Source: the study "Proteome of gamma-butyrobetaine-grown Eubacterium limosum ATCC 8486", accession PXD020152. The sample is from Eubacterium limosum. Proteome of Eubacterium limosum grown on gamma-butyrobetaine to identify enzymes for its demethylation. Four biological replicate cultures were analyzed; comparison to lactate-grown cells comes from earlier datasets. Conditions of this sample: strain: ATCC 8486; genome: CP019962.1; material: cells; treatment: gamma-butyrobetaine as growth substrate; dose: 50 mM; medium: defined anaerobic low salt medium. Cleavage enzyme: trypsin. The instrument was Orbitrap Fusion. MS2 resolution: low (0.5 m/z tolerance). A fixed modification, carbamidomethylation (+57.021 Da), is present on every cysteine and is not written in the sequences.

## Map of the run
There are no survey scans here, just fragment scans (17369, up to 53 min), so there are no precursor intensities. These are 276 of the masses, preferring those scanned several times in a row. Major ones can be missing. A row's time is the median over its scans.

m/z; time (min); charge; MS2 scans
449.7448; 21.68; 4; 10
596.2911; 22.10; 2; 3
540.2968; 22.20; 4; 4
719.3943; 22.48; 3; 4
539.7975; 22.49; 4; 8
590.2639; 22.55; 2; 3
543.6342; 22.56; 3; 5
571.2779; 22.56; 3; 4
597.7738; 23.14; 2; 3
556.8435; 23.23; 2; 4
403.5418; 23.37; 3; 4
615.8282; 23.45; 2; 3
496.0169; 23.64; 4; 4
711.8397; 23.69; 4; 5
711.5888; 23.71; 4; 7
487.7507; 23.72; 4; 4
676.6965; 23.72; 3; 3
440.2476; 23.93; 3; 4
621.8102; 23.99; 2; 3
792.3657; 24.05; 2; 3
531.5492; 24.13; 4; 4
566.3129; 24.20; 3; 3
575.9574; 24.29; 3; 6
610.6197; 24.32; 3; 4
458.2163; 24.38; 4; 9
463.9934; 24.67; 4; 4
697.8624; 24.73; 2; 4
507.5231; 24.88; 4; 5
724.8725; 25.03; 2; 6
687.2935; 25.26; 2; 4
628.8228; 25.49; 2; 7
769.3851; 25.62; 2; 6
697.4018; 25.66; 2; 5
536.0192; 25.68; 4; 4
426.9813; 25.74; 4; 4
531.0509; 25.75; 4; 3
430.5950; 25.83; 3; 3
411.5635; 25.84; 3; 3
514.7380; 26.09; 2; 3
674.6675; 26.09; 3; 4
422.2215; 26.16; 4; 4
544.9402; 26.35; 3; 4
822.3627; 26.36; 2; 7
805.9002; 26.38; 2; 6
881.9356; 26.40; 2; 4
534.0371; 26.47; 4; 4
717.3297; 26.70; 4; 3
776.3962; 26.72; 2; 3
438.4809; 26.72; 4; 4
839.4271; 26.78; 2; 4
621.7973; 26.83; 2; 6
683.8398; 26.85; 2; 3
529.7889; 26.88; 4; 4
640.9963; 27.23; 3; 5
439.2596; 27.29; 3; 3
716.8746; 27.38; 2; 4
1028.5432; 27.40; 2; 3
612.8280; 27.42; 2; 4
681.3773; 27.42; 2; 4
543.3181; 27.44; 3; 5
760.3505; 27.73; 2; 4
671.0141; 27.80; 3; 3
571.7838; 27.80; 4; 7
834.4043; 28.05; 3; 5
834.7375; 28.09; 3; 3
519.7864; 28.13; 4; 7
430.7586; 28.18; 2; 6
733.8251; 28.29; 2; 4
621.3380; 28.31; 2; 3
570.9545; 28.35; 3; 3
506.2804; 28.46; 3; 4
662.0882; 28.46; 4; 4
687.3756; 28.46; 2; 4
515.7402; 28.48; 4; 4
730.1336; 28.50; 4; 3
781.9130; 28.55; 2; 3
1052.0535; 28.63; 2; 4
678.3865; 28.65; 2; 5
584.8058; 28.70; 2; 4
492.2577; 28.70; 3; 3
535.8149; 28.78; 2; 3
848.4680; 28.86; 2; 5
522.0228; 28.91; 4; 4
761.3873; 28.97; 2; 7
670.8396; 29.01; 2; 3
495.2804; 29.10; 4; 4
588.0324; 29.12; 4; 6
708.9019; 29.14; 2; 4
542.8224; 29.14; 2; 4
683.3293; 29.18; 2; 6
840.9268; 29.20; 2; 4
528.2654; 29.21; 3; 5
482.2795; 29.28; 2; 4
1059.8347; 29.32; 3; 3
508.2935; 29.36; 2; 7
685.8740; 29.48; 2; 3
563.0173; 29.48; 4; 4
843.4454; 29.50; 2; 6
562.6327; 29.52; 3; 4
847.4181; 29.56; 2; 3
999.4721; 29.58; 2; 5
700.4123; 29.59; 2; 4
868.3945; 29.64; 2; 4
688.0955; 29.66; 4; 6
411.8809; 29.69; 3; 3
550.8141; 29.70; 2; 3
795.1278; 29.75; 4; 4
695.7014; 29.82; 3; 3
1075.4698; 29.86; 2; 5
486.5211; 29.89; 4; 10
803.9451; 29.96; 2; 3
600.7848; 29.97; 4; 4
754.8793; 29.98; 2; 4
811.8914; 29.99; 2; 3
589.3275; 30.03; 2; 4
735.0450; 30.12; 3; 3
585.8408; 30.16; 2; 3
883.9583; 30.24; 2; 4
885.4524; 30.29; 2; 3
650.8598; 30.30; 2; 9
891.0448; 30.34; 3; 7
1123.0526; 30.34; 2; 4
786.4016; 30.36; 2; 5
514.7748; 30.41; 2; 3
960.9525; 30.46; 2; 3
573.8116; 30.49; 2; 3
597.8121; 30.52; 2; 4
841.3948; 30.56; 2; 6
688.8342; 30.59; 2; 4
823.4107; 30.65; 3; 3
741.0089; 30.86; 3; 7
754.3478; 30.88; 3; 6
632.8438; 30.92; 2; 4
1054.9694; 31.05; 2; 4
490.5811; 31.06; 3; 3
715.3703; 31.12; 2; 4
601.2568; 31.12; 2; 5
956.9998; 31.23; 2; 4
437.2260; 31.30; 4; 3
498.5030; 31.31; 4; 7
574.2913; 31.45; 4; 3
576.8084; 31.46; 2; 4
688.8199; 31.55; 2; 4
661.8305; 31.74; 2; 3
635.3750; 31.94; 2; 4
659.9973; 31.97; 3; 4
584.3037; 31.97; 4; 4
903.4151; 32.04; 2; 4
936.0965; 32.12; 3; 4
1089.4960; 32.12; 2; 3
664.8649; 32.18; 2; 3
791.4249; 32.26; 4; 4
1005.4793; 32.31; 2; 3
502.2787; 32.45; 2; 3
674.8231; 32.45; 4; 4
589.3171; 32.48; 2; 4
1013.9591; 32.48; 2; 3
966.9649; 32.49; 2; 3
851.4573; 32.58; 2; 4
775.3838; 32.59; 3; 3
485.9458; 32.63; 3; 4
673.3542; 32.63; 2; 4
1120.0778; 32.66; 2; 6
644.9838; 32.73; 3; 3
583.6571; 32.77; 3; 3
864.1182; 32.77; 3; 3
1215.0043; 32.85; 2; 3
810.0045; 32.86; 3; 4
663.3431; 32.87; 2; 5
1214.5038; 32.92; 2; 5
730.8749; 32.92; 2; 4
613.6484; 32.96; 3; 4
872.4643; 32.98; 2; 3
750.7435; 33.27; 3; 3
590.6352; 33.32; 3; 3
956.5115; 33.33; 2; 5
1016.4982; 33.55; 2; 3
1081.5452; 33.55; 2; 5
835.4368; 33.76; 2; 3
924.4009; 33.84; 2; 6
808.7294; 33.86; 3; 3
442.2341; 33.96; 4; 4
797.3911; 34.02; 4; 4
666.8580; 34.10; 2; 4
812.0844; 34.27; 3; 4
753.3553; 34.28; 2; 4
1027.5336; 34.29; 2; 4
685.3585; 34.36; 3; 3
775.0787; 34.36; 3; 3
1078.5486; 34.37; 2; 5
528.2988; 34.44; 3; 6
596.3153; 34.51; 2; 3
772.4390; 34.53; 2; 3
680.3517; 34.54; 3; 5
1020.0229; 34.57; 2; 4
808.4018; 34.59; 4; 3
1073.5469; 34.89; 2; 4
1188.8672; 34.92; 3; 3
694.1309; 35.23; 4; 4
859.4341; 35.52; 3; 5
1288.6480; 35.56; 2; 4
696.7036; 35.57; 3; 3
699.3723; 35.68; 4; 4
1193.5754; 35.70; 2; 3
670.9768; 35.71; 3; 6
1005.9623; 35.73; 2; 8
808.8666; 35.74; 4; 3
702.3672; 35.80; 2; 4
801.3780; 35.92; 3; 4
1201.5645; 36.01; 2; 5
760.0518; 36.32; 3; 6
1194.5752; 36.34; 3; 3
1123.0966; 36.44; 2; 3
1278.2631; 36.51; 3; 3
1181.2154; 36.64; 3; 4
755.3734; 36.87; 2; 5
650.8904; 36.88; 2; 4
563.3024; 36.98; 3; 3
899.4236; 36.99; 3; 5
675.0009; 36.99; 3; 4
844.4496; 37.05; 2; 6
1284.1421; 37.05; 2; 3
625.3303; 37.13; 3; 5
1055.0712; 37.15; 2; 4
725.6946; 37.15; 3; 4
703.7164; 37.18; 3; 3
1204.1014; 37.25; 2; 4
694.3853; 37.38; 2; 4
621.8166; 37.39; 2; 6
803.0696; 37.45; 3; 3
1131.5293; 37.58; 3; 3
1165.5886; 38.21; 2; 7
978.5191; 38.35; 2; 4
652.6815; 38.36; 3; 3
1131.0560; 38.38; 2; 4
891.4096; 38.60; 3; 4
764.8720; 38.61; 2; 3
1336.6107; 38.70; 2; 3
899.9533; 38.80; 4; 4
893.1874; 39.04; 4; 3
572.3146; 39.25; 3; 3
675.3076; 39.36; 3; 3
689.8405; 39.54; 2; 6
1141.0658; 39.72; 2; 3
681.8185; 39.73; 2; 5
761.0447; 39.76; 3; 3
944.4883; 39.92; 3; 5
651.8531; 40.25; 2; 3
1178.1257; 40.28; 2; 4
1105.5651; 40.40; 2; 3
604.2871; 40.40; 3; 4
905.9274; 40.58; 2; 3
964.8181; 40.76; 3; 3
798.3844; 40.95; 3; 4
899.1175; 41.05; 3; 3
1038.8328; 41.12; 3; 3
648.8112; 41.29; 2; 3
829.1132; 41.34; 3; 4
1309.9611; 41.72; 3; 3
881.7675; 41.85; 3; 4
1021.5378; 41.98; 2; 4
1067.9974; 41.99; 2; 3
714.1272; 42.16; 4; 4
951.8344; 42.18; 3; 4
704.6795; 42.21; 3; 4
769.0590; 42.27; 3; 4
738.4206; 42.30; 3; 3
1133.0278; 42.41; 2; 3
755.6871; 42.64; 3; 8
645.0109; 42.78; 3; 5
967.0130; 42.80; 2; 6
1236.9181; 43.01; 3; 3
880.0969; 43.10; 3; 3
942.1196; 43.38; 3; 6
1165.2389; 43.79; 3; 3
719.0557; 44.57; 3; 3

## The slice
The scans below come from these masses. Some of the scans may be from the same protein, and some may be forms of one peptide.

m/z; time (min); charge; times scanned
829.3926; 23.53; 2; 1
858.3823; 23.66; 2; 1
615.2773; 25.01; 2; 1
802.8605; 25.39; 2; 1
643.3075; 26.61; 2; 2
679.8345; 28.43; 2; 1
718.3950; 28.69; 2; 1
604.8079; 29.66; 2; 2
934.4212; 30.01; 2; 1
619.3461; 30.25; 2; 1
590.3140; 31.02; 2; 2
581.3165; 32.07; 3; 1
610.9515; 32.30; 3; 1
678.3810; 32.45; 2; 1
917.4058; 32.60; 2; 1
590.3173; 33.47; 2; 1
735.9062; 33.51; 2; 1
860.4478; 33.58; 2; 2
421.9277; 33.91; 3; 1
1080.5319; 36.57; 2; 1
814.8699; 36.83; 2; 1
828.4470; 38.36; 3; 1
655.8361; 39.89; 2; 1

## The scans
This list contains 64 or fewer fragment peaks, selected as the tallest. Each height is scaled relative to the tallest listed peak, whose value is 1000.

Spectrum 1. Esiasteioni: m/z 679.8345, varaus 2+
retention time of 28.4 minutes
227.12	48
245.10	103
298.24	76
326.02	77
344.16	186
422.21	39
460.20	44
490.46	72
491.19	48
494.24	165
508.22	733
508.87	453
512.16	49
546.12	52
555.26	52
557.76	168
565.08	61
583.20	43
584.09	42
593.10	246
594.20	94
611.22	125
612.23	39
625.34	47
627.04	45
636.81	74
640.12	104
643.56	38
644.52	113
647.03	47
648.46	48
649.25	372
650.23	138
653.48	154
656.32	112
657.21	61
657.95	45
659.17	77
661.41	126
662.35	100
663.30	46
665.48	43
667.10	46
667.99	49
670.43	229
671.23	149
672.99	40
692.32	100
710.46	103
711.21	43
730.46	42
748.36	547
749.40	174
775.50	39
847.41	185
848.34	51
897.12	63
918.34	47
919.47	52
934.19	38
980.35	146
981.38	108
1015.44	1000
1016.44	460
Explained peaks:
| m/z | ion |
|---|---|
| 422.21 | y3 +CDK |
| 649.25 | y5 +NL |
| 748.36 | y6 +V |
| 847.41 | y7 +V |
| 1015.44 | y9 +PA |
| 508.22 | y9(2+) |
| 557.76 | y10(2+) +V |
| 245.10 | b2 +ED |
| 344.16 | b3 +V |
| 512.16 | b5 +PA |
| 611.22 | b6 +V |
| 710.46 | b7 +V |
| 227.12 | b2-H2O |
| 494.24 | b5-H2O |
| 692.32 | b7-H2O |
| 919.47 | b9-H2O |
| 612.23 | b6 iso1 |
| 650.23 | y5 iso1 |
| 749.40 | y6 iso1 |
| 848.34 | y7 iso1 |
| 1016.44 | y9 iso1 |
Ranked matches:
1) EDVPAVVNLCDK | very high

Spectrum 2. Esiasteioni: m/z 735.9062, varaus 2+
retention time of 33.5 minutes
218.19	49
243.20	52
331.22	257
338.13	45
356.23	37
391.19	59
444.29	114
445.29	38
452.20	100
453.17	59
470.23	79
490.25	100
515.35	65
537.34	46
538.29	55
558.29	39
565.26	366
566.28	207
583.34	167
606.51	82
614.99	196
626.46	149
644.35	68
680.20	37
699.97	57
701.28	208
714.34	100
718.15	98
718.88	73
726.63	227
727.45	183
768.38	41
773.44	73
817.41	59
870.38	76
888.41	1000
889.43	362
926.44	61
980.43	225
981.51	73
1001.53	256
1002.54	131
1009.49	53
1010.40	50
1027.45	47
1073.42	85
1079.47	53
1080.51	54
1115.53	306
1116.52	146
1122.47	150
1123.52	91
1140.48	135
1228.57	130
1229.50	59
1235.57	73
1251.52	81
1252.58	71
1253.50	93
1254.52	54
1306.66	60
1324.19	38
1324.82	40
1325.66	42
Explained peaks:
| m/z | ion |
|---|---|
| 218.19 | y2 +AK |
| 331.22 | y3 +L |
| 444.29 | y4 +I |
| 515.35 | y5 +A |
| 644.35 | y6 +E |
| 773.44 | y7 +E |
| 888.41 | y8 +D |
| 1001.53 | y9 +I |
| 1115.53 | y10 +N |
| 558.29 | y10(2+) |
| 1228.57 | y11 +L |
| 614.99 | y11(2+) |
| 243.20 | b2 +EL |
| 356.23 | b3 +L |
| 470.23 | b4 +N |
| 583.34 | b5 +I |
| 1027.45 | b9 |
| 1140.48 | b10 +I |
| 1253.50 | b11 +L |
| 870.38 | y8-H2O |
| 338.13 | b3-H2O |
| 452.20 | b4-H2O |
| 565.26 | b5-H2O |
| 1009.49 | b9-H2O |
| 1122.47 | b10-H2O |
| 1235.57 | b11-H2O |
| 1306.66 | b12-H2O |
| 726.63 | precursor-H2O(2+) |
| 445.29 | y4 iso1 |
| 889.43 | y8 iso1 |
| 1002.54 | y9 iso1 |
| 1116.52 | y10 iso1 |
| 1229.50 | y11 iso1 |
| 1254.52 | b11 iso1 |
Ranked matches:
1) ELLNIDEEAILAK | very high

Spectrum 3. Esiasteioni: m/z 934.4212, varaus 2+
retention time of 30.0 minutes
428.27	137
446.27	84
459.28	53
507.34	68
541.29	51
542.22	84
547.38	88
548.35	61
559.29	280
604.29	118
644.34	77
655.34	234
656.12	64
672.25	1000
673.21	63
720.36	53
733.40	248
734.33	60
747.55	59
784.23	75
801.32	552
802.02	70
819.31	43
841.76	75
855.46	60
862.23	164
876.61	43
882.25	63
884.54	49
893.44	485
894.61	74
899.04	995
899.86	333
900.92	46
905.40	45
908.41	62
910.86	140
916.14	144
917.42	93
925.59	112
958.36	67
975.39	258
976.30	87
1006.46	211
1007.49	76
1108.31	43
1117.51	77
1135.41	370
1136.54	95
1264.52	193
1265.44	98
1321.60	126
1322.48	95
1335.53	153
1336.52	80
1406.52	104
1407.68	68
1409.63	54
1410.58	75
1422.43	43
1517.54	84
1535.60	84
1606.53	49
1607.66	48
Explained peaks:
| m/z | ion |
|---|---|
| 446.27 | y4 |
| 547.38 | y5 +T |
| 893.44 | y8 +CGE |
| 1006.46 | y9 +I |
| 1264.52 | y11 +EE |
| 1335.53 | y12 +A |
| 1406.52 | y13 +A |
| 841.76 | y15(2+) +FE |
| 604.29 | b6 |
| 862.23 | b8 +EE |
| 975.39 | b9 +I |
| 1321.60 | b12 +CGE |
| 1422.43 | b13 +T |
| 1606.53 | b15 +LA |
| 428.27 | y4-H2O |
| 559.29 | y10-H2O(2+) |
| 958.36 | b9-NH3 |
| 733.40 | y7 or b7 |
| 1135.41 | y10 or b10 |
| 1517.54 | b14-H2O or y14-H2O |
| 1535.60 | y14 or b14 |
| 925.59 | precursor-H2O(2+) |
| 894.61 | y8 iso1 |
| 976.30 | b9 iso1 |
| 1007.49 | y9 iso1 |
| 1265.44 | y11 iso1 |
| 1322.48 | b12 iso1 |
| 1336.52 | y12 iso1 |
| 1407.68 | y13 iso1 |
| 1607.66 | b15 iso1 |
Ranked matches:
1) GQFEAAEEICGETLADK | very high

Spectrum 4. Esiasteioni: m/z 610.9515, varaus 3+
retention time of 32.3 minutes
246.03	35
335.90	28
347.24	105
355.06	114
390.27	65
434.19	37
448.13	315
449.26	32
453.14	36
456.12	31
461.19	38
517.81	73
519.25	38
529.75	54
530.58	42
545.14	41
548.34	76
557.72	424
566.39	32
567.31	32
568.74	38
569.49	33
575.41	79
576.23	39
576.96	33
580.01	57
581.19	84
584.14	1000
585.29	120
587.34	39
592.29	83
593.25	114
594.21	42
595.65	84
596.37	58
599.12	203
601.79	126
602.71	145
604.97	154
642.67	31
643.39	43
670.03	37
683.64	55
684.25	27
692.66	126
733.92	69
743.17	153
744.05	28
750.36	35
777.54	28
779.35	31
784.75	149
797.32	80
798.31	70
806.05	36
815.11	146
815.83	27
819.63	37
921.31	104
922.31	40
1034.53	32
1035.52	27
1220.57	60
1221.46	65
Explained peaks:
| m/z | ion |
|---|---|
| 246.03 | y2 +AR |
| 347.24 | y3 +T |
| 448.13 | y4 +T |
| 797.32 | y7 +DAY |
| 921.31 | b8 |
| 461.19 | b8(2+) |
| 1034.53 | b9 +I |
| 517.81 | b9(2+) |
| 575.41 | b10(2+) +D |
| 1220.57 | b11 +A |
| 692.66 | b12(2+) +Y |
| 743.17 | b13(2+) +T |
| 593.25 | y5-H2O |
| 779.35 | y7-H2O |
| 601.79 | b11-H2O(2+) |
| 784.75 | b14-H2O(2+) or b14-NH3(2+) |
| 815.11 | y14-H2O(2+) or y14-NH3(2+) |
| 604.97 | precursor-H2O(3+) |
| 449.26 | y4 iso1 |
| 922.31 | b8 iso1 |
| 1035.52 | b9 iso1 |
Ranked matches:
1) IAESEEDFIDAYTTAR | very high

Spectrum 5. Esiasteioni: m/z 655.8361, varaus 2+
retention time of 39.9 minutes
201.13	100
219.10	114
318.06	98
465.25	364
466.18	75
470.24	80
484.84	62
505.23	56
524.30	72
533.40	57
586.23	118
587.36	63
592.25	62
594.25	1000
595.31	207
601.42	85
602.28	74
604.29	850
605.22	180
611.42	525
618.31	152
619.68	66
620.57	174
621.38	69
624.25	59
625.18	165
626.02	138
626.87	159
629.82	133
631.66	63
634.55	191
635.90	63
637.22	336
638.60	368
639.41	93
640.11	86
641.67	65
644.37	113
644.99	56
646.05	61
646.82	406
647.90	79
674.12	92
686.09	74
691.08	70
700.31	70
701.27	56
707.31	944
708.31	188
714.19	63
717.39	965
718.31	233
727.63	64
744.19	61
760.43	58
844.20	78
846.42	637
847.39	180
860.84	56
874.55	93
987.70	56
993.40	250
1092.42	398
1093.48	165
Explained peaks:
| m/z | ion |
|---|---|
| 219.10 | y2 +EA |
| 318.06 | y3 +V |
| 465.25 | y4 +F |
| 594.25 | y5 +E |
| 707.31 | y6 +L |
| 604.29 | b5 |
| 717.39 | b6 +L |
| 846.42 | b7 +E |
| 993.40 | b8 +F |
| 1092.42 | b9 +V |
| 201.13 | y2-H2O |
| 586.23 | b5-H2O |
| 700.31 | b6-NH3 |
| 646.82 | precursor-H2O(2+) |
| 466.18 | y4 iso1 |
| 595.31 | y5 iso1 |
| 605.22 | b5 iso1 |
| 708.31 | y6 iso1 |
| 718.31 | b6 iso1 |
| 847.39 | b7 iso1 |
| 1093.48 | b9 iso1 |
Ranked matches:
1) FNQTLLEFVEA | very high

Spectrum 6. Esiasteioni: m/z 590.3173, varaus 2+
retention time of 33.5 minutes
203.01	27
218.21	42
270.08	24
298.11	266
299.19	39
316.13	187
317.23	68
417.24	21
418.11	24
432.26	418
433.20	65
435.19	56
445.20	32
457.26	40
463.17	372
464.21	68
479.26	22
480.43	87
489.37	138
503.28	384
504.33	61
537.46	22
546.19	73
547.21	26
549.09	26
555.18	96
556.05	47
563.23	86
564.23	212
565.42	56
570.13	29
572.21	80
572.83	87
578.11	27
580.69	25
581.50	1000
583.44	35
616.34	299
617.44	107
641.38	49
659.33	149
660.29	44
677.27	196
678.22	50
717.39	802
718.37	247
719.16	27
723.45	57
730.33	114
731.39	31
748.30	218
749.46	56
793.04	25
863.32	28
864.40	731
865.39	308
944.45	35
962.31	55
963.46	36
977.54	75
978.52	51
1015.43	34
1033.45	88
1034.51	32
Explained peaks:
| m/z | ion |
|---|---|
| 218.21 | y2 +AK |
| 317.23 | y3 +V |
| 432.26 | y4 +D |
| 503.28 | y5 +A |
| 616.34 | y6 +I |
| 717.39 | y7 +T |
| 864.40 | y8 +F |
| 977.54 | y9 +L |
| 489.37 | y9(2+) |
| 203.01 | b2 +DS |
| 316.13 | b3 +L |
| 463.17 | b4 +F |
| 564.23 | b5 +T |
| 677.27 | b6 +I |
| 748.30 | b7 +A |
| 863.32 | b8 +D |
| 962.31 | b9 +V |
| 1033.45 | b10 +A |
| 480.43 | y9-H2O(2+) |
| 298.11 | b3-H2O |
| 445.20 | b4-H2O |
| 546.19 | b5-H2O |
| 659.33 | b6-H2O |
| 730.33 | b7-H2O |
| 944.45 | b9-H2O |
| 1015.43 | b10-H2O |
| 435.19 | a4 |
| 581.50 | precursor-H2O(2+) |
| 433.20 | y4 iso1 |
| 464.21 | b4 iso1 |
| 504.33 | y5 iso1 |
| 547.21 | b5-H2O iso1 |
| 565.42 | b5 iso1 |
| 617.44 | y6 iso1 |
| 660.29 | b6-H2O iso1 |
| 678.22 | b6 iso1 |
| 718.37 | y7 iso1 |
| 731.39 | b7-H2O iso1 |
| 749.46 | b7 iso1 |
| 865.39 | y8 iso1 |
| 963.46 | b9 iso1 |
| 978.52 | y9 iso1 |
| 1034.51 | b10 iso1 |
Ranked matches:
1) DSLFTIADVAK | very high

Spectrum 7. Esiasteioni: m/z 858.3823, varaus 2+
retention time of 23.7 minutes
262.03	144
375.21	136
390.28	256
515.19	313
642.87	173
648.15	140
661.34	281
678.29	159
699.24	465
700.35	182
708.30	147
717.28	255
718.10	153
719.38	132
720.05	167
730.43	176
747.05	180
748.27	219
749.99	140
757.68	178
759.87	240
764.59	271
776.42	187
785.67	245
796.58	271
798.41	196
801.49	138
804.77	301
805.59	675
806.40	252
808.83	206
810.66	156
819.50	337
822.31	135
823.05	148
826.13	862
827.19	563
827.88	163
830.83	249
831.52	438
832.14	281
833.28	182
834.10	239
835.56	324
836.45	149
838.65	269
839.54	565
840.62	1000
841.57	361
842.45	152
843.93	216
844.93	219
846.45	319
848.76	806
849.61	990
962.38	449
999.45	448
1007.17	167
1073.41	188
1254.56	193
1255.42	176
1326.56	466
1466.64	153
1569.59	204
Explained peaks:
| m/z | ion |
|---|---|
| 262.03 | y2 +DK |
| 390.28 | y4 +GA |
| 661.34 | y6 +RD |
| 776.42 | y7 +D |
| 962.38 | y9 +VS |
| 1254.56 | y11 +YE |
| 764.59 | y13(2+) +LC |
| 1326.56 | b11 |
| 1569.59 | b14 +GAD |
| 1073.41 | y10-H2O |
| 849.61 | precursor-H2O(2+) |
| 1255.42 | y11 iso1 |
Ranked matches:
1) TSLCYEVSDRDGADK | high

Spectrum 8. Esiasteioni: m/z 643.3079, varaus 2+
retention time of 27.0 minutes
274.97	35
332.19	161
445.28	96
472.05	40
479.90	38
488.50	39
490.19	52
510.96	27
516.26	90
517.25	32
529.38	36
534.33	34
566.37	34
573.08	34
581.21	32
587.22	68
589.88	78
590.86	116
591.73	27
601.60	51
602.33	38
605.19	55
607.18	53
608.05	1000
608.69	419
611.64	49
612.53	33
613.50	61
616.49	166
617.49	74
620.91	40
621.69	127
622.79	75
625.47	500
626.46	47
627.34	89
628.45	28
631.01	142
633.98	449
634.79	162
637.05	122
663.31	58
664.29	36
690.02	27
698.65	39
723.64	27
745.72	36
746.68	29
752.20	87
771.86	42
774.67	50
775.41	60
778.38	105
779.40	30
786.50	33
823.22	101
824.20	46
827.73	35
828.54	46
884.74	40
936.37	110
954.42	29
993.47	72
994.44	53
Explained peaks:
| m/z | ion |
|---|---|
| 332.19 | y3 +NAK |
| 445.28 | y4 +I |
| 516.26 | y5 +A |
| 663.31 | y6 +F |
| 778.38 | y7 +D |
| 993.47 | y10 +GGT |
| 954.42 | b9 |
| 490.19 | b5-H2O |
| 605.19 | b6-H2O |
| 752.20 | b7-H2O |
| 823.22 | b8-H2O |
| 936.37 | y9 or b9-H2O |
| 633.98 | precursor-H2O(2+) |
| 517.25 | y5 iso1 |
| 779.40 | y7 iso1 |
| 824.20 | b8-H2O iso1 |
| 994.44 | y10 iso1 |
Ranked matches:
1) EYGGTDFAINAK | very high

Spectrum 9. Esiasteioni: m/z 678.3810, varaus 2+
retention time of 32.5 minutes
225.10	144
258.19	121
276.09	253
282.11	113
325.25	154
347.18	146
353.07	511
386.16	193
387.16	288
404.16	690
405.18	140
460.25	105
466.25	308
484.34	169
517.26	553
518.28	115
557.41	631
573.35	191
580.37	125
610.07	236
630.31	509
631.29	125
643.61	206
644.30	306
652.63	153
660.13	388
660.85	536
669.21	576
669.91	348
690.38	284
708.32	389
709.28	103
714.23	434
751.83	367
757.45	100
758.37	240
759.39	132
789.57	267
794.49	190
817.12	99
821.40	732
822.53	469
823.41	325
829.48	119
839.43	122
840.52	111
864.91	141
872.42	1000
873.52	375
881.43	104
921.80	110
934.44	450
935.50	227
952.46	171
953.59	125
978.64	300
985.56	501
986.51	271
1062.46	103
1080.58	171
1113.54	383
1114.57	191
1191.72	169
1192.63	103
Explained peaks:
| m/z | ion |
|---|---|
| 276.09 | y2 +EK |
| 404.16 | y3 +Q |
| 517.26 | y4 +L |
| 630.31 | y5 +L |
| 758.37 | y6 +Q |
| 872.42 | y7 +N |
| 985.56 | y8 +L |
| 1113.54 | y10 +GA |
| 557.41 | y10(2+) |
| 839.43 | b8 |
| 952.46 | b9 +L |
| 1080.58 | b10 +Q |
| 258.19 | y2-H2O |
| 386.16 | y3-H2O |
| 387.16 | y3-NH3 |
| 225.10 | b2-H2O |
| 282.11 | b3-H2O |
| 353.07 | b4-H2O |
| 466.25 | b5-H2O |
| 708.32 | b7-H2O |
| 821.40 | b8-H2O |
| 934.44 | b9-H2O |
| 1062.46 | b10-H2O |
| 484.34 | b5 or y8-H2O(2+) |
| 669.21 | precursor-H2O(2+) |
| 405.18 | y3 iso1 |
| 518.28 | y4 iso1 |
| 631.29 | y5 iso1 |
| 759.39 | y6 iso1 |
| 822.53 | b8-H2O iso1 |
| 873.52 | y7 iso1 |
| 953.59 | b9 iso1 |
| 986.51 | y8 iso1 |
| 1114.57 | y10 iso1 |
Ranked matches:
1) EIGALNQLLQEK | very high

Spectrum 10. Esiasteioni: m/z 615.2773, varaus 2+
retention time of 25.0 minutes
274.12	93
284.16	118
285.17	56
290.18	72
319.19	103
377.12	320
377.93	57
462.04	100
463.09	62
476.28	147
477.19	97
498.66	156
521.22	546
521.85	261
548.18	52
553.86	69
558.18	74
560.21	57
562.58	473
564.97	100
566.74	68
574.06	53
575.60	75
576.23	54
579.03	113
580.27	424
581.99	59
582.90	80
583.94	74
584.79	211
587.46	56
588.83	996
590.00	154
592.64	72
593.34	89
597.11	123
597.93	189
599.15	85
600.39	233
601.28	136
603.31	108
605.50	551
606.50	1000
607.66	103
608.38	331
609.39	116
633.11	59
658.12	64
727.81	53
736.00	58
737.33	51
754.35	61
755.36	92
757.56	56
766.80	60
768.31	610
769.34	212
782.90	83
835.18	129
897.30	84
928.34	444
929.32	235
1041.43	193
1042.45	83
Compared with scan 7, this peptide measures about 486.21 Da lighter. Shifted by that mass, divided by the ion's charge: scan 7's y7 to 290.18 (y2 here), y9 to 476.28 (y4 here), y11 to 768.31 (y6 here), y13(2+) to 521.22 (y8(2+) here).
Explained peaks:
| m/z | ion |
|---|---|
| 290.18 | y2 +DR |
| 377.12 | y3 +S |
| 476.28 | y4 +V |
| 768.31 | y6 +YE |
| 928.34 | y7 +C |
| 1041.43 | y8 +L |
| 521.22 | y8(2+) |
| 564.97 | y9(2+) +S |
| 462.04 | b4 |
| 754.35 | b6 +YE |
| 284.16 | b3-H2O |
| 274.12 | a3 |
| 606.50 | precursor-H2O(2+) |
| 377.93 | y3 iso1 |
| 769.34 | y6 iso1 |
| 929.32 | y7 iso1 |
| 1042.45 | y8 iso1 |
Ranked matches:
1) TSLCYEVSDR | very high

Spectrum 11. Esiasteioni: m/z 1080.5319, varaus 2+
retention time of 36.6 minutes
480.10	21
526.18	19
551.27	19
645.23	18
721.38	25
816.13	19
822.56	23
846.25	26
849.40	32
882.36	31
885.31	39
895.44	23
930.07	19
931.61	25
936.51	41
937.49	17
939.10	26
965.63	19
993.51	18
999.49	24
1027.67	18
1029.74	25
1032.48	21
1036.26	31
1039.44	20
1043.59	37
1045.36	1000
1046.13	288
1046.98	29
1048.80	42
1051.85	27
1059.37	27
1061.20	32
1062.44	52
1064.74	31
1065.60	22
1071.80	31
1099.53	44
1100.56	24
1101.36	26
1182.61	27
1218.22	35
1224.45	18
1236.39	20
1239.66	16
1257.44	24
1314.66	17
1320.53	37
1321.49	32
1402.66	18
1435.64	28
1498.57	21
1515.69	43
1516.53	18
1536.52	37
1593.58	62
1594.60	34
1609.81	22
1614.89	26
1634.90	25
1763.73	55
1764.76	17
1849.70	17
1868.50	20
Explained peaks:
| m/z | ion |
|---|---|
| 526.18 | y4 |
| 885.31 | y7 +DMI |
| 999.49 | y8 +N |
| 1320.53 | y11 +GYT |
| 1435.64 | y12 +D |
| 1536.52 | y13 +T |
| 1593.58 | y14 +G |
| 882.36 | y16(2+) +GL |
| 939.10 | y17(2+) +L |
| 1051.85 | y19(2+) +IL |
| 1032.48 | a11 |
| 1321.49 | y11 iso1 |
| 1594.60 | y14 iso1 |
Ranked matches:
1) GILLGLGTDGYTNDMIESYK | low
2) GILIGLGTDGYTNDMIESYK | low

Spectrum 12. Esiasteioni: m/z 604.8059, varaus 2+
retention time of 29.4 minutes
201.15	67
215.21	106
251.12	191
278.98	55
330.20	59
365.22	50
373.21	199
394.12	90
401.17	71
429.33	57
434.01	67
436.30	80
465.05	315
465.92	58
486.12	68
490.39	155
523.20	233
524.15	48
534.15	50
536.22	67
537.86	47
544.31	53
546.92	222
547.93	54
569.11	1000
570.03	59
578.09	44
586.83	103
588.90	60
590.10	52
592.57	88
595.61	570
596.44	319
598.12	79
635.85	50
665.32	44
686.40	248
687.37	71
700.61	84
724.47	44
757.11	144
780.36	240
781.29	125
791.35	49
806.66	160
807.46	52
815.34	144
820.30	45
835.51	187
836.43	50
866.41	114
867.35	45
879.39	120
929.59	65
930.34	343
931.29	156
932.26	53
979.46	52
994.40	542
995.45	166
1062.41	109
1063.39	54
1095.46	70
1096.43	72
Explained peaks:
| m/z | ion |
|---|---|
| 536.22 | y4 |
| 665.32 | y5 +E |
| 780.36 | y6 +D |
| 879.39 | y7 +V |
| 994.40 | y8 +D |
| 1095.46 | y9 +T |
| 215.21 | b2 +IT |
| 330.20 | b3 +D |
| 429.33 | b4 +V |
| 544.31 | b5 +D |
| 820.30 | b7 +EF |
| 1062.41 | b9 +IE |
| 401.17 | a4 |
| 595.61 | precursor-H2O(2+) |
| 781.29 | y6 iso1 |
| 995.45 | y8 iso1 |
| 1063.39 | b9 iso1 |
Ranked matches:
1) ITDVDEFIEK | very high

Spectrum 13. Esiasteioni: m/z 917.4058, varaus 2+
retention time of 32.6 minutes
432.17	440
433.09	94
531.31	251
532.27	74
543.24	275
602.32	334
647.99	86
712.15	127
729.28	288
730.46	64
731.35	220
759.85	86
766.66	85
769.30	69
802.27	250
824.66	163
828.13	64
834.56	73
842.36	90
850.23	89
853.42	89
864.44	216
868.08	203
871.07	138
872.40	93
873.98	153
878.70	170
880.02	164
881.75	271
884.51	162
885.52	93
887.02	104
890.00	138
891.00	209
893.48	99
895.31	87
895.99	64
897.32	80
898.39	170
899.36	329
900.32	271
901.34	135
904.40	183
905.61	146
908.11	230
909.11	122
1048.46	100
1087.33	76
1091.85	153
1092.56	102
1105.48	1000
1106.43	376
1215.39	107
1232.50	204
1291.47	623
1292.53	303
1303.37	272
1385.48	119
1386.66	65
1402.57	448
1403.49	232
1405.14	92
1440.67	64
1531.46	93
Explained peaks:
| m/z | ion |
|---|---|
| 432.17 | y3 +QER |
| 531.31 | y4 +V |
| 602.32 | y5 +A |
| 731.35 | y6 +E |
| 802.27 | y7 +A |
| 1048.46 | y9 +MD |
| 1105.48 | y10 +G |
| 1291.47 | y11 +W |
| 759.85 | y13(2+) +NL |
| 543.24 | b5 |
| 729.28 | b6 +W |
| 1232.50 | b11 |
| 1303.37 | b12 +A |
| 1402.57 | b13 +V |
| 1087.33 | y10-H2O |
| 769.30 | b7-NH3 |
| 899.36 | b8-H2O |
| 1215.39 | b11-NH3 |
| 1385.48 | b13-NH3 |
| 433.09 | y3 iso1 |
| 532.27 | y4 iso1 |
| 730.46 | b6 iso1 |
| 1106.43 | y10 iso1 |
| 1292.53 | y11 iso1 |
| 1403.49 | b13 iso1 |
Ranked matches:
1) DAENLWGMDAEAVQER | very high

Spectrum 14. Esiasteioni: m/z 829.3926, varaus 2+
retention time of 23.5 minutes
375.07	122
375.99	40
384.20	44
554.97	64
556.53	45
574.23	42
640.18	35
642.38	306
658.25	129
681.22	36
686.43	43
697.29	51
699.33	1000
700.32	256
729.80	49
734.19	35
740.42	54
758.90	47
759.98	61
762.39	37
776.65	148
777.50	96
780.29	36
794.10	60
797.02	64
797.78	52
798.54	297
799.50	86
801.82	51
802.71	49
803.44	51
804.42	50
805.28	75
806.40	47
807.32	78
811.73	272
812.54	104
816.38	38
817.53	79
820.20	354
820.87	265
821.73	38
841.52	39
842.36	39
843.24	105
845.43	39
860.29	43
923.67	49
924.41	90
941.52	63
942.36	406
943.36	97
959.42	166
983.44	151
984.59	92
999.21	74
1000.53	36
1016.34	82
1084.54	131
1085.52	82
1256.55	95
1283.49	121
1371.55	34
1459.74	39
Explained peaks:
| m/z | ion |
|---|---|
| 375.07 | y3 +AER |
| 642.38 | y6 +PGI |
| 699.33 | y7 +G |
| 798.54 | y8 +V |
| 983.44 | y10 +GQ |
| 1084.54 | y11 +T |
| 1256.55 | y13 +GD |
| 1371.55 | y14 +D |
| 686.43 | y14(2+) |
| 729.80 | y15(2+) +S |
| 574.23 | b6 |
| 860.29 | b9 +TGQ |
| 959.42 | b10 +V |
| 1016.34 | b11 +G |
| 1283.49 | b14 +PGI |
| 681.22 | y7-H2O |
| 780.29 | y8-H2O |
| 384.20 | b4-H2O |
| 658.25 | b7-NH3 |
| 843.24 | b9-NH3 |
| 942.36 | b10-NH3 |
| 820.20 | precursor-H2O(2+) |
| 375.99 | y3 iso1 |
| 700.32 | y7 iso1 |
| 799.50 | y8 iso1 |
| 943.36 | b10-NH3 iso1 |
| 984.59 | y10 iso1 |
| 1085.52 | y11 iso1 |
Ranked matches:
1) QASDGDTGQVGPGIAER | very high

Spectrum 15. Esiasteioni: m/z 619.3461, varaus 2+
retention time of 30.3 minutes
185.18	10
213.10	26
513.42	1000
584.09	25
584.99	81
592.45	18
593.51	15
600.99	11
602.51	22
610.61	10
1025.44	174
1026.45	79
Explained peaks:
| m/z | ion |
|---|---|
| 602.51 | y5 |
| 1025.44 | y8 +PYY |
| 513.42 | y8(2+) |
| 213.10 | b2 +VI |
| 584.09 | y5-H2O |
| 185.18 | a2 |
| 1026.45 | y8 iso1 |
Ranked matches:
1) VIPYYENVIK | low

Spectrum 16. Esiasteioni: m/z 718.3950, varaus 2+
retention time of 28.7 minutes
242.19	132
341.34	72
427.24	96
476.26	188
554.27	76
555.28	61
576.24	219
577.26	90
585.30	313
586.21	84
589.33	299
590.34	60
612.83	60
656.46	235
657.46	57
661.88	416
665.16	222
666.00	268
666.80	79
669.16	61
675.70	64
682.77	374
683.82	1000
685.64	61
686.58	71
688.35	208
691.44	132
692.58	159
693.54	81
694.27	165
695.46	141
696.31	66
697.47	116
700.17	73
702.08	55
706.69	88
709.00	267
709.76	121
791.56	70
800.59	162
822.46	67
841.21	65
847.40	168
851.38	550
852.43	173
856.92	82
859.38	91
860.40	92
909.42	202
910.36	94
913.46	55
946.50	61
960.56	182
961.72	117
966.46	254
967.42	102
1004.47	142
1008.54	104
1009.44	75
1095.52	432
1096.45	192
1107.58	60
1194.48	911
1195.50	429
Explained peaks:
| m/z | ion |
|---|---|
| 476.26 | y4 |
| 589.33 | y5 +L |
| 688.35 | y6 +V |
| 851.38 | y7 +Y |
| 966.46 | y8 +D |
| 1095.52 | y9 +E |
| 1194.48 | y10 +V |
| 661.88 | y11(2+) +K |
| 242.19 | b2 +LK |
| 341.34 | b3 +V |
| 585.30 | b5 +ED |
| 847.40 | b7 +YV |
| 960.56 | b8 +L |
| 586.21 | b5 iso1 |
| 590.34 | y5 iso1 |
| 852.43 | y7 iso1 |
| 961.72 | b8 iso1 |
| 967.42 | y8 iso1 |
| 1096.45 | y9 iso1 |
| 1195.50 | y10 iso1 |
Ranked matches:
1) LKVEDYVLTAER | very high

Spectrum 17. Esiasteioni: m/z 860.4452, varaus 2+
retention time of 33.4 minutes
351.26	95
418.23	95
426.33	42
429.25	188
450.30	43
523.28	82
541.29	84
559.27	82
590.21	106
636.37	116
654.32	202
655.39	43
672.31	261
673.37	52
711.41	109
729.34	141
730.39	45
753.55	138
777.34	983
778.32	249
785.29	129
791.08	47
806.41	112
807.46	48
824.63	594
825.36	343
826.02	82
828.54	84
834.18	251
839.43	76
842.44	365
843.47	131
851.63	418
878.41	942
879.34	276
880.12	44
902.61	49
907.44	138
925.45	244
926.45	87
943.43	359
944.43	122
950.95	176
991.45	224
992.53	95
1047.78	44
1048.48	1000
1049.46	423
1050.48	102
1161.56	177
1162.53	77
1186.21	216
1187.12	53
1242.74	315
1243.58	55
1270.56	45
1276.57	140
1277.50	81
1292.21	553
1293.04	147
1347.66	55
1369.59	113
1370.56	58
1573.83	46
Explained peaks:
| m/z | ion |
|---|---|
| 351.26 | y3 +GFK |
| 450.30 | y4 +V |
| 777.34 | y7 +PDD |
| 878.41 | y8 +T |
| 991.45 | y9 +L |
| 1048.48 | y10 +G |
| 1161.56 | y11 +I |
| 1276.57 | y12 +D |
| 1347.66 | y13 +A |
| 753.55 | y15(2+) +SA |
| 559.27 | b6 |
| 672.31 | b7 +I |
| 729.34 | b8 +G |
| 842.44 | b9 +L |
| 943.43 | b10 +T |
| 1270.56 | b13 +PDD |
| 1369.59 | b14 +V |
| 1573.83 | b16 +GF |
| 426.33 | b5-H2O |
| 541.29 | b6-H2O |
| 654.32 | b7-H2O |
| 711.41 | b8-H2O |
| 925.45 | b10-H2O |
| 851.63 | precursor-H2O(2+) |
| 655.39 | b7-H2O iso1 |
| 673.37 | b7 iso1 |
| 730.39 | b8 iso1 |
| 778.32 | y7 iso1 |
| 843.47 | b9 iso1 |
| 879.34 | y8 iso1 |
| 926.45 | b10-H2O iso1 |
| 944.43 | b10 iso1 |
| 992.53 | y9 iso1 |
| 1049.46 | y10 iso1 |
| 1162.53 | y11 iso1 |
| 1277.50 | y12 iso1 |
| 1370.56 | b14 iso1 |
Ranked matches:
1) TLSAADIGLTPDDVGFK | very high

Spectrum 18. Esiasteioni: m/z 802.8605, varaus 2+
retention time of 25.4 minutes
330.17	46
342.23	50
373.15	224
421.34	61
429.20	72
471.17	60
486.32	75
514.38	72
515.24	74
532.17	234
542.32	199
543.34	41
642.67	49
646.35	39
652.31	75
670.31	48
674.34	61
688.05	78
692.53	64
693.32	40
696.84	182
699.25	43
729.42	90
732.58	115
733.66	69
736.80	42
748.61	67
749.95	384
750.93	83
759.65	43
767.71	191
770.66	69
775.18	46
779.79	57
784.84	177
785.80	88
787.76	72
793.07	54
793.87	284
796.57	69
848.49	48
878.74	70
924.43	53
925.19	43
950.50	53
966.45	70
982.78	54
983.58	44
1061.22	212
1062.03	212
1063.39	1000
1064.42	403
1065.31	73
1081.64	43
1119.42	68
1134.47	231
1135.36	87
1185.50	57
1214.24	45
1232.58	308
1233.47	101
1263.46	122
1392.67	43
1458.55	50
Explained peaks:
| m/z | ion |
|---|---|
| 373.15 | y3 +PEK |
| 486.32 | y4 +L |
| 646.35 | y5 +C |
| 966.45 | y7 +CC |
| 1063.39 | y8 +P |
| 532.17 | y8(2+) |
| 1134.47 | y9 +A |
| 1263.46 | y10 +E |
| 1392.67 | y11 +E |
| 696.84 | y11(2+) |
| 342.23 | b3 +IVE |
| 471.17 | b4 +E |
| 542.32 | b5 +A |
| 1119.42 | b9 |
| 1232.58 | b10 +L |
| 1458.55 | b12 +PE |
| 514.38 | a5 |
| 793.87 | precursor-H2O(2+) |
| 543.34 | b5 iso1 |
| 1064.42 | y8 iso1 |
| 1135.36 | y9 iso1 |
| 1233.47 | b10 iso1 |
Ranked matches:
1) IVEEAPCCCLPEK | very high

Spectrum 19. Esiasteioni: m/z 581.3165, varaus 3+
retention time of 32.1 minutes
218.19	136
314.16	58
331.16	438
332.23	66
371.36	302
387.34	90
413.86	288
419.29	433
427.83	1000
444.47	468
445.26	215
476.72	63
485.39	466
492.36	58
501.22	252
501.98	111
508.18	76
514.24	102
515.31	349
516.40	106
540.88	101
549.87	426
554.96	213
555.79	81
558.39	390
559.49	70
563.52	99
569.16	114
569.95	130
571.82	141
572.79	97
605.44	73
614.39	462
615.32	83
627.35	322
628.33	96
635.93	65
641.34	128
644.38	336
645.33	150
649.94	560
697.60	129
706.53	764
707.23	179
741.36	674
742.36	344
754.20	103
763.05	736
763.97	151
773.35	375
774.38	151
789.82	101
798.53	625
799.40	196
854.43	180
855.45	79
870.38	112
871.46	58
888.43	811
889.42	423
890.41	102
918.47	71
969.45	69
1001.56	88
Compared with scan 2, the neutral mass is about 271.13 Da heavier. Shared peaks include that scan's y2, y3, y5, y6, y7, y8, y9 and y10(2+). Moved by the same mass: that scan's b2 to 514.24 (b4 here), b3 to 627.35 (b5 here), b4 to 741.36 (b6 here), b5 to 854.43 (b7 here).
Explained peaks:
| m/z | ion |
|---|---|
| 218.19 | y2 +AK |
| 331.16 | y3 +L |
| 515.31 | y5 +AI |
| 644.38 | y6 +E |
| 773.35 | y7 +E |
| 387.34 | y7(2+) |
| 888.43 | y8 +D |
| 1001.56 | y9 +I |
| 501.22 | y9(2+) |
| 558.39 | y10(2+) +N |
| 514.24 | b4 |
| 627.35 | b5 +L |
| 741.36 | b6 +N |
| 371.36 | b6(2+) |
| 854.43 | b7 +I |
| 427.83 | b7(2+) |
| 969.45 | b8 +D |
| 485.39 | b8(2+) |
| 549.87 | b9(2+) +E |
| 614.39 | b10(2+) +E |
| 649.94 | b11(2+) +A |
| 706.53 | b12(2+) +I |
| 763.05 | b13(2+) +L |
| 798.53 | b14(2+) +A |
| 870.38 | y8-H2O |
| 492.36 | y9-H2O(2+) |
| 540.88 | b9-H2O(2+) |
| 605.44 | b10-H2O(2+) |
| 444.47 | y4 or y8(2+) |
| 516.40 | y5 iso1 |
| 628.33 | b5 iso1 |
| 645.33 | y6 iso1 |
| 742.36 | b6 iso1 |
| 774.38 | y7 iso1 |
| 855.45 | b7 iso1 |
| 889.42 | y8 iso1 |
Ranked matches:
1) DRELLNIDEEAILAK | very high

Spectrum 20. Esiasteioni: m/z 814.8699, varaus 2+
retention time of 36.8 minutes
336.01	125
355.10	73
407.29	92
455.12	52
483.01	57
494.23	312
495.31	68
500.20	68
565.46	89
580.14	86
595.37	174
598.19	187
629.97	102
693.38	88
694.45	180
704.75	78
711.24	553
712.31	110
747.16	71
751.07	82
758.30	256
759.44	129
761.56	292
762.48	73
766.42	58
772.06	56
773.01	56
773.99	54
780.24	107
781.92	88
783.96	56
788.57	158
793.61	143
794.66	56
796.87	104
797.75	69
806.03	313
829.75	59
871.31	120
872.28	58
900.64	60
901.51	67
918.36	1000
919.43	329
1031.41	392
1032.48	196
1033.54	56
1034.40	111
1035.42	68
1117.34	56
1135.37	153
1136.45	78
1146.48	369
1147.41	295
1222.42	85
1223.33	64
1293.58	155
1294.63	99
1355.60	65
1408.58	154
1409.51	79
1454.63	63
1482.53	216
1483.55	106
Explained peaks:
| m/z | ion |
|---|---|
| 407.29 | y3 +FLK |
| 494.23 | y4 +S |
| 595.37 | y5 +T |
| 758.30 | y6 +Y |
| 918.36 | y7 +C |
| 1031.41 | y8 +I |
| 1146.48 | y9 +D |
| 1293.58 | y10 +F |
| 1408.58 | y11 +D |
| 704.75 | y11(2+) |
| 336.01 | b3 +GYD |
| 483.01 | b4 +F |
| 598.19 | b5 +D |
| 711.24 | b6 +I |
| 871.31 | b7 +C |
| 1034.40 | b8 +Y |
| 1135.37 | b9 +T |
| 1222.42 | b10 +S |
| 1482.53 | b12 +FL |
| 580.14 | b5-H2O |
| 1117.34 | b9-H2O |
| 455.12 | a4 |
| 1454.63 | a12 |
| 806.03 | precursor-H2O(2+) |
| 495.31 | y4 iso1 |
| 712.31 | b6 iso1 |
| 759.44 | y6 iso1 |
| 872.28 | b7 iso1 |
| 919.43 | y7 iso1 |
| 1032.48 | y8 iso1 |
| 1035.42 | b8 iso1 |
| 1136.45 | b9 iso1 |
| 1147.41 | y9 iso1 |
| 1223.33 | b10 iso1 |
| 1294.63 | y10 iso1 |
| 1409.51 | y11 iso1 |
| 1483.55 | b12 iso1 |
Ranked matches:
1) GYDFDICYTSFLK | very high

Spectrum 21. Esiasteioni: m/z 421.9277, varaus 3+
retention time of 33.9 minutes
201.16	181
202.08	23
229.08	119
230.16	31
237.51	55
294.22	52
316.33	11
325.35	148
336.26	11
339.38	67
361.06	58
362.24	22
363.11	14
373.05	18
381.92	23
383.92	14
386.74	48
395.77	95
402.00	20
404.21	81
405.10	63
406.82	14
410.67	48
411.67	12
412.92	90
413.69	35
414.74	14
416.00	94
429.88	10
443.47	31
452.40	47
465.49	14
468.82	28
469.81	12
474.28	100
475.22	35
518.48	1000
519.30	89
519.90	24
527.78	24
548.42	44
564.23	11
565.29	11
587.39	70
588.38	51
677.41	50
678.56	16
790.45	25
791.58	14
Explained peaks:
| m/z | ion |
|---|---|
| 474.28 | y4 |
| 587.39 | y5 +I |
| 294.22 | y5(2+) |
| 468.82 | y8(2+) +HVI |
| 518.48 | y9(2+) +V |
| 229.08 | b2 +DL |
| 677.41 | b6 |
| 339.38 | b6(2+) |
| 790.45 | b7 +I |
| 395.77 | b7(2+) |
| 452.40 | b8(2+) +L |
| 386.74 | b7-H2O(2+) |
| 201.16 | a2 |
| 416.00 | precursor-H2O(3+) |
| 475.22 | y4 iso1 |
| 678.56 | b6 iso1 |
| 791.58 | b7 iso1 |
Ranked matches:
1) DLVHVIILVDK | very high

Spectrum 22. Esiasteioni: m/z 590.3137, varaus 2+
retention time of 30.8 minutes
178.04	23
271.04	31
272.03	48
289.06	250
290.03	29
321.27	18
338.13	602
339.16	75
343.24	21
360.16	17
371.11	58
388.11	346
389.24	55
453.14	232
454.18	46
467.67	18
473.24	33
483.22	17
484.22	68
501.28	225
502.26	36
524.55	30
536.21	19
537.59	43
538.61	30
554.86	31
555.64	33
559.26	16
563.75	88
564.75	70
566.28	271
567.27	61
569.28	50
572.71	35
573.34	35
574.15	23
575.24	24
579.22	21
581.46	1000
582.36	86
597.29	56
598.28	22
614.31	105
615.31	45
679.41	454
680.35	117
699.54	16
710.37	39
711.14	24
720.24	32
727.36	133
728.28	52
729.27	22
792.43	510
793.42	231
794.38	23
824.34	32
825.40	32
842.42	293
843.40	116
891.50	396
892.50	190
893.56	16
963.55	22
Explained peaks:
| m/z | ion |
|---|---|
| 338.13 | y2 +YR |
| 453.14 | y3 +D |
| 566.28 | y4 +L |
| 679.41 | y5 +L |
| 792.43 | y6 +I |
| 891.50 | y7 +V |
| 289.06 | b2 +CQ |
| 388.11 | b3 +V |
| 501.28 | b4 +I |
| 614.31 | b5 +L |
| 727.36 | b6 +L |
| 842.42 | b7 +D |
| 271.04 | b2-H2O |
| 272.03 | b2-NH3 |
| 371.11 | b3-NH3 |
| 483.22 | b4-H2O |
| 484.22 | b4-NH3 |
| 597.29 | b5-NH3 |
| 710.37 | b6-NH3 |
| 824.34 | b7-H2O |
| 360.16 | a3 |
| 473.24 | a4 |
| 581.46 | precursor-H2O(2+) |
| 389.24 | b3 iso1 |
| 454.18 | y3 iso1 |
| 502.26 | b4 iso1 |
| 567.27 | y4 iso1 |
| 598.28 | b5-NH3 iso1 |
| 615.31 | b5 iso1 |
| 680.35 | y5 iso1 |
| 728.28 | b6 iso1 |
| 793.42 | y6 iso1 |
| 843.40 | b7 iso1 |
| 892.50 | y7 iso1 |
Ranked matches:
1) CQVILLDYR | very high

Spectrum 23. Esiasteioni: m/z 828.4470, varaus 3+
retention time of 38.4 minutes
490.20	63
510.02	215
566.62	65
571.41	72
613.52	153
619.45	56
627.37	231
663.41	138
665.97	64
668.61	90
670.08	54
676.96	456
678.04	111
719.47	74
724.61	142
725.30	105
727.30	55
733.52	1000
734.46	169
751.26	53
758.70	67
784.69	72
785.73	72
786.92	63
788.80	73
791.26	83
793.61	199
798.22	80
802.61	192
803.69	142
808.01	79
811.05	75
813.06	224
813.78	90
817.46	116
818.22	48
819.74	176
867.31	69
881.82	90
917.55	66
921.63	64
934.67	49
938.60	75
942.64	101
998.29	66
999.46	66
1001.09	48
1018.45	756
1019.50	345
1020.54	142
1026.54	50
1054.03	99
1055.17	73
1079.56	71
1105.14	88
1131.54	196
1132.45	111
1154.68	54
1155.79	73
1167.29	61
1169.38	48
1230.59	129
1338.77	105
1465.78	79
Explained peaks:
| m/z | ion |
|---|---|
| 490.20 | y4 |
| 751.26 | y6 +CT |
| 1018.45 | y9 +PAV |
| 510.02 | y9(2+) |
| 1131.54 | y10 +L |
| 1230.59 | y11 +V |
| 1026.54 | b9 |
| 1154.68 | b10 +Q |
| 627.37 | b11(2+) +V |
| 676.96 | b12(2+) +V |
| 1465.78 | b13 +L |
| 733.52 | b13(2+) |
| 817.46 | b15(2+) +PA |
| 1054.03 | b19(2+) |
| 724.61 | b13-H2O(2+) |
| 1019.50 | y9 iso1 |
| 1132.45 | y10 iso1 |
Ranked matches:
1) ENRDGVEILQVVLPAVCTITEK | very high

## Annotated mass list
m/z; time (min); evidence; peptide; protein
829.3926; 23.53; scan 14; QASDGDTGQVGPGIAER; Electron transfer flavoprotein small subunit (A0AAC9W2E5)
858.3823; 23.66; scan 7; TSLCYEVSDRDGADK; ssnA
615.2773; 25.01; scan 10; TSLCYEVSDR; ssnA
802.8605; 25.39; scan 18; IVEEAPCCCLPEK; accC
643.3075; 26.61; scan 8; EYGGTDFAINAK; Aldehyde:ferredoxin oxidoreductase (A0AAC9W1N6)
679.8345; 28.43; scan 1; EDVPAVVNLCDK; Electron transfer flavoprotein small subunit (A0AAC9W2E5)
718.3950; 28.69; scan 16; LKVEDYVLTAER; Electron transfer flavoprotein small subunit (A0AAC9W2E5)
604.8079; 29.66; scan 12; ITDVDEFIEK; rsmG
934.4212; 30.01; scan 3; GQFEAAEEICGETLADK; Aldehyde:ferredoxin oxidoreductase (A0AAC9W1N6)
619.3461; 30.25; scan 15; VIPYYENVIK (uncertain); gpmA, if the peptide is right
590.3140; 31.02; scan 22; CQVILLDYR; Alpha/beta hydrolase (A0AAC9QY62)
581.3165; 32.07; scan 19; DRELLNIDEEAILAK; ssnA
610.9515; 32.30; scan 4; IAESEEDFIDAYTTAR; accC
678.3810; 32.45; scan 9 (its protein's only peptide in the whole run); EIGALNQLLQEK; Uncharacterized protein (A0AAC9QX14) (rests on one peptide)
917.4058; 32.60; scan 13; DAENLWGMDAEAVQER; Aldehyde:ferredoxin oxidoreductase (A0AAC9W1N6)
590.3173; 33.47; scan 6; DSLFTIADVAK; ssnA
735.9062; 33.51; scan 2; ELLNIDEEAILAK; ssnA
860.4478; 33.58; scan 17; TLSAADIGLTPDDVGFK; Electron transfer flavoprotein small subunit (A0AAC9W2E5)
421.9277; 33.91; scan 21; DLVHVIILVDK; rsmG
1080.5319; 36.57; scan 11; GILLGLGTDGYTNDMIESYK (I or L uncertain); ssnA
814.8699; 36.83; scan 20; GYDFDICYTSFLK; gpmA
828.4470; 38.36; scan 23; ENRDGVEILQVVLPAVCTITEK; Electron transfer flavoprotein small subunit (A0AAC9W2E5)
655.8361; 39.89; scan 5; FNQTLLEFVEA; Alpha/beta hydrolase (A0AAC9QY62)

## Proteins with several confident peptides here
- Scans 1, 14, 16, 17 and 23: 5 peptides of Electron transfer flavoprotein small subunit (B2M23_04580, A0AAC9W2E5). These scans cover residues 28-39, 119-135, 147-180 and 202-218 of its 261 residues.
- Scans 2, 6, 7, 10, 11 and 19: 6 peptides of Aminohydrolase SsnA (ssnA, A0ABT5UMT8). These scans cover residues 137-147, 153-167, 303-322 and 415-429 of its 444 residues.
- Scans 3, 8 and 13: 3 peptides of Aldehyde:ferredoxin oxidoreductase (B2M23_04655, A0AAC9W1N6). These scans cover residues 131-146, 256-272 and 393-404 of its 630 residues.
- Scans 4 and 18: 2 peptides of Biotin carboxylase (accC, A0ABT5UJ75). These scans cover residues 169-184 and 237-249 of its 454 residues.
- Scans 5 and 22: 2 peptides of Alpha/beta hydrolase (B2M23_19705, A0AAC9QY62). These scans cover residues 47-55 and 259-269 of its 269 residues.
- Scans 12 and 21: 2 peptides of Ribosomal RNA small subunit methyltransferase G (rsmG, A0AAC9QS08). These scans cover residues 45-54 and 207-217 of its 239 residues.